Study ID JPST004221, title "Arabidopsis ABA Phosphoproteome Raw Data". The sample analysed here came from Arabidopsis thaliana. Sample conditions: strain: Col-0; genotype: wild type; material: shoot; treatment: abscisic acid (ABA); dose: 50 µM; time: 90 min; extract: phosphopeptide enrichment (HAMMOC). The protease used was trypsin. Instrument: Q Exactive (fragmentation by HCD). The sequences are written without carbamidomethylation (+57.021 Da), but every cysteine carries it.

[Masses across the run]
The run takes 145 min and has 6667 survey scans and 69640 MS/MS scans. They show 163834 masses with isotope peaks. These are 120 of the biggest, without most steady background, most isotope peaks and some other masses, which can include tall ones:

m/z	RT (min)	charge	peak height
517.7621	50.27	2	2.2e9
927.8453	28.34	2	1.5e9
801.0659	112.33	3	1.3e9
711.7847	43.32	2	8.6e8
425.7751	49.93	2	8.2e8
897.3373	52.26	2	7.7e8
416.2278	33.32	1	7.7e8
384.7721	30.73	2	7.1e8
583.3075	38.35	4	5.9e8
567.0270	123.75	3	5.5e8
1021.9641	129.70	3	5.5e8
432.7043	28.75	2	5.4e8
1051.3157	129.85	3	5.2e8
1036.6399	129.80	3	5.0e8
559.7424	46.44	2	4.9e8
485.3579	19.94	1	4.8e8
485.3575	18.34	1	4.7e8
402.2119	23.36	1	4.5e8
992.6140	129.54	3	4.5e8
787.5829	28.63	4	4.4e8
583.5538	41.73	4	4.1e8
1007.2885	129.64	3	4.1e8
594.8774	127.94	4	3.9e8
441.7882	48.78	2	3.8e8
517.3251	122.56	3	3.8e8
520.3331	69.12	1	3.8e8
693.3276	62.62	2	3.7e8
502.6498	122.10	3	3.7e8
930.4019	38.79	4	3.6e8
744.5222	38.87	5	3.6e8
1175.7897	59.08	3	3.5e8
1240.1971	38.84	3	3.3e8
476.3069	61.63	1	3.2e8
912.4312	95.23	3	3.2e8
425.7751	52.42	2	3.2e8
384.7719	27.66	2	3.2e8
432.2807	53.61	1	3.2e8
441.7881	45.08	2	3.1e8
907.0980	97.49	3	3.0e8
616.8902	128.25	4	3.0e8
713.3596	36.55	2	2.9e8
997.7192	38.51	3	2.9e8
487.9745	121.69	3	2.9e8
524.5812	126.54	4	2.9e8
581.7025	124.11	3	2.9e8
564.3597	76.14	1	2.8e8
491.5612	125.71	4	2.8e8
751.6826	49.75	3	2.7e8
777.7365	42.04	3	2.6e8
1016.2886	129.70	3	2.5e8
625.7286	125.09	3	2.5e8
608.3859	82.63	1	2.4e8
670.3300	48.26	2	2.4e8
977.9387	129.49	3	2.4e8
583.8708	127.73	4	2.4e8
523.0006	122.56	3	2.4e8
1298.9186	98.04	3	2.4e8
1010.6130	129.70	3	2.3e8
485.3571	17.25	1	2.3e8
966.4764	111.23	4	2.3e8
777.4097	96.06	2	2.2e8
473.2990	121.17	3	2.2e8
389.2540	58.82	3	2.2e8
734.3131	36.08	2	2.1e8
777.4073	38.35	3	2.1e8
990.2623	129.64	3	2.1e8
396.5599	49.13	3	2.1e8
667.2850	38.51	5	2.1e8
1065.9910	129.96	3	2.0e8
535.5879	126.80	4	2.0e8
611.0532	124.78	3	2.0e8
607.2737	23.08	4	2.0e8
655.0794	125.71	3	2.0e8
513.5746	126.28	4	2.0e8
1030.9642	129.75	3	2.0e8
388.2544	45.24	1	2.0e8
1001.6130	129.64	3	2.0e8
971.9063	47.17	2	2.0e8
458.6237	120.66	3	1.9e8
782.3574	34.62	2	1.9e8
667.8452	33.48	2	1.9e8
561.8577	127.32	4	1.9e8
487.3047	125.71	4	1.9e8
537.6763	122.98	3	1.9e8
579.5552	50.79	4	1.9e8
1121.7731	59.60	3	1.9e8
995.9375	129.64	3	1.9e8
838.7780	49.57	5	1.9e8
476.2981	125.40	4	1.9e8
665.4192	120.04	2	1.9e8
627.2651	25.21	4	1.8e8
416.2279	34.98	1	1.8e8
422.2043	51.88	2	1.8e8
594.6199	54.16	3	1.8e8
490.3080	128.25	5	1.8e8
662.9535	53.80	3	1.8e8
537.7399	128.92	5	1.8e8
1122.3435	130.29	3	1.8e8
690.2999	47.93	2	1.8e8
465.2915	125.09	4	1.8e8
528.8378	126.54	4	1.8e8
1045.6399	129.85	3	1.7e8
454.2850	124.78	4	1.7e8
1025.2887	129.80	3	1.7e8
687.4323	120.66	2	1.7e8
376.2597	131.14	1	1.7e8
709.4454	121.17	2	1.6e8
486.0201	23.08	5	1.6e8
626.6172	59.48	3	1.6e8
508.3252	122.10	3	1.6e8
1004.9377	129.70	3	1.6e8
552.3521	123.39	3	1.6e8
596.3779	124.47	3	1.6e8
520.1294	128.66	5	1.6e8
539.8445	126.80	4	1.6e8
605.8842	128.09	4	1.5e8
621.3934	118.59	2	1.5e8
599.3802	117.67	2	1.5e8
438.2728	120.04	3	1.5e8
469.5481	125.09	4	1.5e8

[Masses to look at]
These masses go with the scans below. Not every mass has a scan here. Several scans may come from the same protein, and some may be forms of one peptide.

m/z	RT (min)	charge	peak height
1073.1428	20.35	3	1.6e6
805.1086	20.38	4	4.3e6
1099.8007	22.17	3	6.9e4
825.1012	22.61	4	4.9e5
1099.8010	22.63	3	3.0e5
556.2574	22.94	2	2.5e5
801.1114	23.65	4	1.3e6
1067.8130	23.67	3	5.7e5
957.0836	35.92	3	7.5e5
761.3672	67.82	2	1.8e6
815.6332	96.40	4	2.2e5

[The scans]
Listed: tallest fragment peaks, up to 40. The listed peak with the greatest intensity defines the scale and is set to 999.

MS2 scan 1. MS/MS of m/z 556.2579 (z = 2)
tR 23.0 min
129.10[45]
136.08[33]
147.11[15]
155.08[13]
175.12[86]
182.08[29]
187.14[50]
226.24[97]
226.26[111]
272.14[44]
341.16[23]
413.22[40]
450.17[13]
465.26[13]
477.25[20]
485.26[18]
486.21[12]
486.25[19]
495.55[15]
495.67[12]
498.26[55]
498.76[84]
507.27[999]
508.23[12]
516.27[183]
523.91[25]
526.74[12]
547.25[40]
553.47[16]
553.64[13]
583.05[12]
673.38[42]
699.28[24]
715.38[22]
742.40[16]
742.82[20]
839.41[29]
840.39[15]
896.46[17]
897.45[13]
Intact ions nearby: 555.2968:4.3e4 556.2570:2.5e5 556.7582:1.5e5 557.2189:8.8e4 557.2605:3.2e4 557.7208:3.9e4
Proposed sequence: RDS(ph)FITHR (50%)
Source protein: Protein indeterminate-domain 5, chloroplastic (IDD5, Q9ZUL3) (or a close relative), if the peptide is right
Peaks accounted for: 175.12 [y1+], 272.14 [b2+], 341.16 [b3-H3PO4+], 413.22 [y3+], 507.27 [precursor-H3PO4++], 547.25 [precursor-H2O++], 673.38 [y5+], 699.28 [b5+], 742.40 [y6-H3PO4+], 839.41 [b7-H3PO4+]

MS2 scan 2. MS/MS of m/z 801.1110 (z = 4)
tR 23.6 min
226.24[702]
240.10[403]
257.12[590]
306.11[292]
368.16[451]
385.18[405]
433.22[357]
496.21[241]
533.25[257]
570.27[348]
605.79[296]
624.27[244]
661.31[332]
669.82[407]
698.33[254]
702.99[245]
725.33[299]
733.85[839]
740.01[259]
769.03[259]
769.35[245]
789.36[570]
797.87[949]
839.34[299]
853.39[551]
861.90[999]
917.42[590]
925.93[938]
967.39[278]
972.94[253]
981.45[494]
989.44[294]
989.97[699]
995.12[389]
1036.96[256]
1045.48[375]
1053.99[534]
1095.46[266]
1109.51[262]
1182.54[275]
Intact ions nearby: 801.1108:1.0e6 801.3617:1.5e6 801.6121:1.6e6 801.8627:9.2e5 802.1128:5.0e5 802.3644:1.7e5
Proposed sequence: SMSGSGGFQQQQQQQQQQQQQQQHGNSR (99%)
Source protein: Protein indeterminate-domain 5, chloroplastic (IDD5, Q9ZUL3)
Peaks accounted for: 257.12 [internal-QQ], 306.11 [b3+], 385.18 [internal-QQQ], 433.22 [y4+], 533.25 [y9-NH3++], 570.27 [y5+], 605.79 [y10++], 661.31 [y11-NH3++], 669.82 [y11++], 698.33 [y6+], 702.99 [y17+++], 725.33 [y12-NH3++], 733.85 [y12++], 789.36 [y13-NH3++], 797.87 [y13++], 839.34 [b9+], 853.39 [y14-NH3++], 861.90 [y14++], 917.42 [y15-NH3++], 925.93 [y15++], 967.39 [b10+], 981.45 [y16-NH3++], 989.97 [y16++], 995.12 [y26+++], 1045.48 [y17-NH3++], 1053.99 [y17++], 1095.46 [b11+], 1109.51 [y18-NH3++]

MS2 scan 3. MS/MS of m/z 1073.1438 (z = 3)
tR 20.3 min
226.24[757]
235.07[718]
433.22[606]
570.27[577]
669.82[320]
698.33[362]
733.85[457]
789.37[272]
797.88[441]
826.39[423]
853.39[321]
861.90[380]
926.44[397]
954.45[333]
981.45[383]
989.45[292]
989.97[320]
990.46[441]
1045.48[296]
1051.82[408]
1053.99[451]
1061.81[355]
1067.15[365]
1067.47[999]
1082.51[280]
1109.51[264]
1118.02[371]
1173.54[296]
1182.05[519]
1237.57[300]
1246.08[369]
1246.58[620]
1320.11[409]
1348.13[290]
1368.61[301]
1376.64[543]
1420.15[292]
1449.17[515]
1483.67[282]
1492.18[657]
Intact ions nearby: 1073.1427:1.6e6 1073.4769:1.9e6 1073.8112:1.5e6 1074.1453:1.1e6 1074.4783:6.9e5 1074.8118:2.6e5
Relative to scan 2, the neutral mass is about 15.99 Da heavier. The peaks in common include that scan's y5+, y6+, y11++, y12++, y13++, y14++, y16++ and y17++.
Proposed sequence: SM(ox)SGSGGFQQQQQQQQQQQQQQQHGNSR (99%)
Source protein: Protein indeterminate-domain 5, chloroplastic (IDD5, Q9ZUL3)
Peaks accounted for: 235.07 [b2+], 433.22 [y4+], 570.27 [y5+], 669.82 [y11++], 698.33 [y6+], 733.85 [y12++], 789.37 [y13-NH3++], 797.88 [y13++], 826.39 [y7+], 853.39 [y14-NH3++], 861.90 [y14++], 954.45 [y8+], 981.45 [y16-NH3++], 989.97 [y16++], 990.46 [y16++ isotope], 1045.48 [y17-NH3++], 1053.99 [y17++], 1067.15 [precursor-H2O+++], 1067.47 [precursor-NH3+++], 1082.51 [y9+], 1109.51 [y18-NH3++], 1118.02 [y18++], 1173.54 [y19-NH3++], 1182.05 [y19++], 1237.57 [y20-NH3++], 1246.08 [y20++], 1246.58 [y20++ isotope], 1348.13 [y22++], 1376.64 [y23++], 1420.15 [y24++], 1483.67 [y26-NH3++], 1492.18 [y26++]

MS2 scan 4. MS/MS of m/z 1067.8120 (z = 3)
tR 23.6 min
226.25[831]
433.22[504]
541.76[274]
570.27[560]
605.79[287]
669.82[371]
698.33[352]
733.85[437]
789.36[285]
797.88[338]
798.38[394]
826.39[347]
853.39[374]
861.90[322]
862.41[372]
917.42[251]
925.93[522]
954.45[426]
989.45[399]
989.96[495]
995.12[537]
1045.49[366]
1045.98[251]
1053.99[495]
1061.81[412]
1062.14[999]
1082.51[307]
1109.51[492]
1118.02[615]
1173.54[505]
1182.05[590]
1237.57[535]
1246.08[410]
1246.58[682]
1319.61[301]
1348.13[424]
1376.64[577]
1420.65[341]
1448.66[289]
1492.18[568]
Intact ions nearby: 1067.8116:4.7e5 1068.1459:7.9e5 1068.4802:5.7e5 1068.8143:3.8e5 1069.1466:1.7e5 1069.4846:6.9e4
Same neutral mass as scan 2, in a different charge state and at about the same time. Shared peaks include scan 2's y11++, y12++, y13++, y14++, y15++, y16++, y17++ and y26+++.
Proposed sequence: SMSGSGGFQQQQQQQQQQQQQQQHGNSR (99%)
Source protein: Protein indeterminate-domain 5, chloroplastic (IDD5, Q9ZUL3)
Peaks accounted for: 433.22 [y4+], 541.76 [y9++], 570.27 [y5+], 605.79 [y10++], 669.82 [y11++], 698.33 [y6+], 733.85 [y12++], 789.36 [y13-NH3++], 797.88 [y13++], 798.38 [y13++ isotope], 826.39 [y7+], 853.39 [y14-NH3++], 861.90 [y14++], 862.41 [y14++ isotope], 917.42 [y15-NH3++], 925.93 [y15++], 954.45 [y8+], 989.96 [y16++], 995.12 [y26+++], 1045.49 [y17-NH3++], 1053.99 [y17++], 1061.81 [precursor-H2O+++], 1062.14 [precursor-NH3+++], 1082.51 [y9+], 1109.51 [y18-NH3++], 1118.02 [y18++], 1173.54 [y19-NH3++], 1182.05 [y19++], 1237.57 [y20-NH3++], 1246.08 [y20++], 1246.58 [y20++ isotope], 1319.61 [y21++], 1348.13 [y22++], 1376.64 [y23++], 1448.66 [y25++], 1492.18 [y26++]

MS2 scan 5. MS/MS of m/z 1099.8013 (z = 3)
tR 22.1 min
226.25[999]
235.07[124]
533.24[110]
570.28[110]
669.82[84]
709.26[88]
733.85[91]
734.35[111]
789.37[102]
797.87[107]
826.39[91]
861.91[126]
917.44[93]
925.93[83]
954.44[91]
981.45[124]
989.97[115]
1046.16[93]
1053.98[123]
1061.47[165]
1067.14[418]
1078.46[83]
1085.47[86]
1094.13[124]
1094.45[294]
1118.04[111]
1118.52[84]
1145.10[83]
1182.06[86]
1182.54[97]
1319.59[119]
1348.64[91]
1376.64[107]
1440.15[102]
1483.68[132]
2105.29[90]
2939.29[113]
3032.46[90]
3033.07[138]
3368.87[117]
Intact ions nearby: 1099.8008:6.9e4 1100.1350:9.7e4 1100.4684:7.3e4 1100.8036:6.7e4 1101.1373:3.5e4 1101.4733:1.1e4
Relative to scan 3, the neutral mass is about 79.97 Da heavier. Shared peaks include scan 3's y12++, y13++, y14++, y16++, y17++, y18++, y19++ and y23++.
Proposed sequence: SM(ox)S(ph)GSGGFQQQQQQQQQQQQQQQHGNSR (55%) or SM(ox)SGS(ph)GGFQQQQQQQQQQQQQQQHGNSR (40%)
Localization is not certain.
Source protein: Protein indeterminate-domain 5, chloroplastic (IDD5, Q9ZUL3)
Peaks accounted for (top candidate): 235.07 [b2+], 533.24 [y9-NH3++], 570.28 [y5+], 669.82 [y11++], 709.26 [b8-H3PO4+], 733.85 [y12++], 734.35 [y12++ isotope], 789.37 [y13-NH3++], 797.87 [y13++], 826.39 [y7+], 861.91 [y14++], 925.93 [y15++], 954.44 [y8+], 981.45 [y16-NH3++], 989.97 [y16++], 1053.98 [y17++], 1067.14 [precursor-H3PO4+++], 1078.46 [precursor-CH4SO+++], 1094.13 [precursor-NH3+++], 1118.04 [y18++], 1182.06 [y19++], 1319.59 [y21++], 1376.64 [y23++], 1440.15 [y25-NH3++]

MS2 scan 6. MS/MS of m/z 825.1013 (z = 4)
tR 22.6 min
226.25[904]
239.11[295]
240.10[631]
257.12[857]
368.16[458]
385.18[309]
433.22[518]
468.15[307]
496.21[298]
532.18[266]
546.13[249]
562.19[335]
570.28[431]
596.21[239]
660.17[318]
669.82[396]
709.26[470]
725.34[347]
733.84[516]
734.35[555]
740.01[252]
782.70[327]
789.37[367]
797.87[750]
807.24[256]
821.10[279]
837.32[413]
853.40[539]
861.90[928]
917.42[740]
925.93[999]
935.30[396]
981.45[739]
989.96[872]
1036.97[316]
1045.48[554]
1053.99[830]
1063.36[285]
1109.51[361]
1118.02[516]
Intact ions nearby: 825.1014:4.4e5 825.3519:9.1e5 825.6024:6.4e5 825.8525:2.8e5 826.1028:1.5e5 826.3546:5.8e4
Proposed sequence: S(ph)M(ox)SGSGGFQQQQQQQQQQQQQQQHGNSR (45%) or SM(ox)S(ph)GSGGFQQQQQQQQQQQQQQQHGNSR (30%) or SM(ox)SGS(ph)GGFQQQQQQQQQQQQQQQHGNSR (20%)
Localization is not certain.
Source protein: Protein indeterminate-domain 5, chloroplastic (IDD5, Q9ZUL3)
Peaks accounted for (top candidate): 257.12 [internal-QQ], 385.18 [internal-QQQ], 433.22 [y4+], 546.13 [b5+], 562.19 [b7-H3PO4+], 570.28 [y5+], 660.17 [b7+], 669.82 [y11++], 709.26 [b8-H3PO4+], 725.34 [y12-NH3++], 733.84 [y12++], 734.35 [y12++ isotope], 789.37 [y13-NH3++], 797.87 [y13++], 807.24 [b8+], 837.32 [b9-H3PO4+], 853.40 [y14-NH3++], 861.90 [y14++], 917.42 [y15-NH3++], 925.93 [y15++], 935.30 [b9+], 981.45 [y16-NH3++], 989.96 [y16++], 1045.48 [y17-NH3++], 1053.99 [y17++], 1063.36 [b10+], 1109.51 [y18-NH3++], 1118.02 [y18++]

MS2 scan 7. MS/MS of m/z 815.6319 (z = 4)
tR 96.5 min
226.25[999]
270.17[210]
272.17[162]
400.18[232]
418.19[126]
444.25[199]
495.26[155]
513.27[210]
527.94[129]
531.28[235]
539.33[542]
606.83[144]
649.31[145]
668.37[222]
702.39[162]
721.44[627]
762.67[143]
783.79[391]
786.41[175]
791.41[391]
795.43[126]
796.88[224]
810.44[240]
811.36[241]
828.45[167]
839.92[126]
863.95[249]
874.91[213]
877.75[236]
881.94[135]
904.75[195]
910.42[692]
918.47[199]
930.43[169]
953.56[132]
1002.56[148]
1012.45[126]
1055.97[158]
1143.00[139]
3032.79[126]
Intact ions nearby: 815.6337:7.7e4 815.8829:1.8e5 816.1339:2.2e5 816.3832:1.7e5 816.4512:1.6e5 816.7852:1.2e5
Proposed sequence: ISSGSVPSLFSSSM(ox)QS(ph)PNSAPHM(ox)SATALLQK (90%)
Source protein: Protein indeterminate-domain 5, chloroplastic (IDD5, Q9ZUL3)
Peaks accounted for: 513.27 [b6-H2O+], 527.94 [y15+++], 531.28 [b6+], 606.83 [y11++], 791.41 [y15++], 810.44 [b9-H2O+], 811.36 [y22+++], 828.45 [b9+], 874.91 [y16++], 910.42 [y25+++], 930.43 [y17-NH3++], 1012.45 [y18++], 1055.97 [y19++], 1143.00 [y21++]

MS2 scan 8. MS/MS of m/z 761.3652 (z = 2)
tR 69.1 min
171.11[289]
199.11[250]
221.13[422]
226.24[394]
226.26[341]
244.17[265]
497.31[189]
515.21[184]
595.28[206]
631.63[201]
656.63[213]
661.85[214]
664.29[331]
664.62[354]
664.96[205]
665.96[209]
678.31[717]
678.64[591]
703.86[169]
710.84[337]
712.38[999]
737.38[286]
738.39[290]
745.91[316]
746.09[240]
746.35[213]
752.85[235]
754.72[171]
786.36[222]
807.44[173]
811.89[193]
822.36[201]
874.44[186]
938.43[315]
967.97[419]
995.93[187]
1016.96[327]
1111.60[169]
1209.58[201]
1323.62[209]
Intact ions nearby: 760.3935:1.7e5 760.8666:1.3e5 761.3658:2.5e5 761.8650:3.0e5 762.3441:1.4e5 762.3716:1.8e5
Proposed sequence: TPNSDAEVIALS(ph)PK (99%)
Source protein: Protein indeterminate-domain 5, chloroplastic (IDD5, Q9ZUL3)
Peaks accounted for: 171.11 [a2+], 199.11 [b2+], 244.17 [y2+], 497.31 [y5-H3PO4+], 515.21 [b5+], 595.28 [y5+], 661.85 [y13-H3PO4++], 710.84 [y13++], 712.38 [precursor-H3PO4++], 752.85 [precursor-NH3++], 807.44 [y7+], 1111.60 [y11-H3PO4+], 1209.58 [y11+], 1323.62 [y12+]

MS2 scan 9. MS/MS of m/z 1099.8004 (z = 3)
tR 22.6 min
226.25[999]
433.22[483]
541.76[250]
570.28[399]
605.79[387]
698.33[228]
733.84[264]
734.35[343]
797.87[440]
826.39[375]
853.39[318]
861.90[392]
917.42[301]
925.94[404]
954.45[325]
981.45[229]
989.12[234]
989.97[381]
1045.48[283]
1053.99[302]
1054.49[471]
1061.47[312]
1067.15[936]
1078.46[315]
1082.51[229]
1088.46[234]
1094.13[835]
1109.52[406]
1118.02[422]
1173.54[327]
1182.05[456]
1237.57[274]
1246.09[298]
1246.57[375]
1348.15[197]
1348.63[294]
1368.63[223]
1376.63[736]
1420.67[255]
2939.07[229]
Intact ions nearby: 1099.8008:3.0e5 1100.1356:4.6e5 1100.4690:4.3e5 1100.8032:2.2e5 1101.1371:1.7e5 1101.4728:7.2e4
Compared with scan 3, this peptide measures about 79.97 Da heavier. Recurring here: that scan's y14++, y16++, y17++, y18++, y19++, y20++, y22++ and y23++.
Proposed sequence: S(ph)M(ox)SGSGGFQQQQQQQQQQQQQQQHGNSR (55%) or SM(ox)S(ph)GSGGFQQQQQQQQQQQQQQQHGNSR (35%) or SM(ox)SGS(ph)GGFQQQQQQQQQQQQQQQHGNSR (10%)
Localization is not certain.
Source protein: Protein indeterminate-domain 5, chloroplastic (IDD5, Q9ZUL3)
Peaks accounted for (top candidate): 433.22 [y4+], 541.76 [y9++], 570.28 [y5+], 605.79 [y10++], 698.33 [y6+], 733.84 [y12++], 734.35 [y12++ isotope], 797.87 [y13++], 826.39 [y7+], 853.39 [y14-NH3++], 861.90 [y14++], 917.42 [y15-NH3++], 925.94 [y15++], 954.45 [y8+], 981.45 [y16-NH3++], 989.97 [y16++], 1045.48 [y17-NH3++], 1053.99 [y17++], 1054.49 [y17++ isotope], 1067.15 [precursor-H3PO4+++], 1078.46 [precursor-CH4SO+++], 1082.51 [y9+], 1094.13 [precursor-NH3+++], 1109.52 [y18-NH3++], 1118.02 [y18++], 1173.54 [y19-NH3++], 1182.05 [y19++], 1237.57 [y20-NH3++], 1246.09 [y20++], 1348.15 [y22++], 1376.63 [y23++]

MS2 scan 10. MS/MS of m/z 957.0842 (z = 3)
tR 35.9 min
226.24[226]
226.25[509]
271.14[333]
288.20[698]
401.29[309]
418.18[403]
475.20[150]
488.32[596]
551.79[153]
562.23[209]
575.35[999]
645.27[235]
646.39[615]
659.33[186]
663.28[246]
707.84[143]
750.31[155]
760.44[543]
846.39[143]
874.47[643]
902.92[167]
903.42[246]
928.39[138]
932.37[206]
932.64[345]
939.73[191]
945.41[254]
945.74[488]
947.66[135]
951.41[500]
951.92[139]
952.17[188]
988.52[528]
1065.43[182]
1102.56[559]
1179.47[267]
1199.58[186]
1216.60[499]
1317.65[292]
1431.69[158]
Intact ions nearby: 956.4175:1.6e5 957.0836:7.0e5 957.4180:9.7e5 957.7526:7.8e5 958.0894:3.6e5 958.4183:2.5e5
Proposed sequence: AAQM(ox)GSTSSNNNN(deam)GSNTNNNNNASSILR (85%)
Source protein: Protein indeterminate-domain 5, chloroplastic (IDD5, Q9ZUL3)
Peaks accounted for: 271.14 [b3+], 288.20 [y2+], 401.29 [y3+], 418.18 [b4+], 475.20 [b5+], 488.32 [y4+], 551.79 [y10++], 562.23 [b6+], 575.35 [y5+], 645.27 [b7-H2O+], 646.39 [y6+], 659.33 [y12++], 663.28 [b7+], 707.84 [y13-NH3++], 750.31 [b8+], 760.44 [y7+], 874.47 [y8+], 902.92 [y17++], 903.42 [y17++ isotope], 951.41 [precursor-NH3+++], 988.52 [y9+], 1065.43 [b11+], 1102.56 [y10+], 1179.47 [b12+], 1199.58 [y11-NH3+], 1216.60 [y11+], 1317.65 [y12+], 1431.69 [y13+]

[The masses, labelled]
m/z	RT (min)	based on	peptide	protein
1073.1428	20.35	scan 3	SM(ox)SGSGGFQQQQQQQQQQQQQQQHGNSR	IDD5
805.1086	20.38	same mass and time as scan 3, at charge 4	SM(ox)SGSGGFQQQQQQQQQQQQQQQHGNSR	IDD5
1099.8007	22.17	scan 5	SM(ox)S(ph)GSGGFQQQQQQQQQQQQQQQHGNSR (site uncertain)	IDD5
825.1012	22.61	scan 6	S(ph)M(ox)SGSGGFQQQQQQQQQQQQQQQHGNSR (site uncertain)	IDD5
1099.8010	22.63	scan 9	S(ph)M(ox)SGSGGFQQQQQQQQQQQQQQQHGNSR (site uncertain)	IDD5
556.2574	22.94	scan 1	RDS(ph)FITHR (uncertain)	IDD5 (or a close relative), if the peptide is right
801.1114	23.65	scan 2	SMSGSGGFQQQQQQQQQQQQQQQHGNSR	IDD5
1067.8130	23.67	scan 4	SMSGSGGFQQQQQQQQQQQQQQQHGNSR	IDD5
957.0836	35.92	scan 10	AAQM(ox)GSTSSNNNN(deam)GSNTNNNNNASSILR	IDD5
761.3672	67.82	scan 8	TPNSDAEVIALS(ph)PK	IDD5
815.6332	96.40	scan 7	ISSGSVPSLFSSSM(ox)QS(ph)PNSAPHM(ox)SATALLQK	IDD5

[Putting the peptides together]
- Scans 2, 3, 4, 5, 6, 7, 8, 9 and 10: 4 peptides of Protein indeterminate-domain 5, chloroplastic (IDD5, Q9ZUL3). These scans cover residues 60-73, 413-471 and 538-565 of its 602 residues. Scan 1 may belong here too.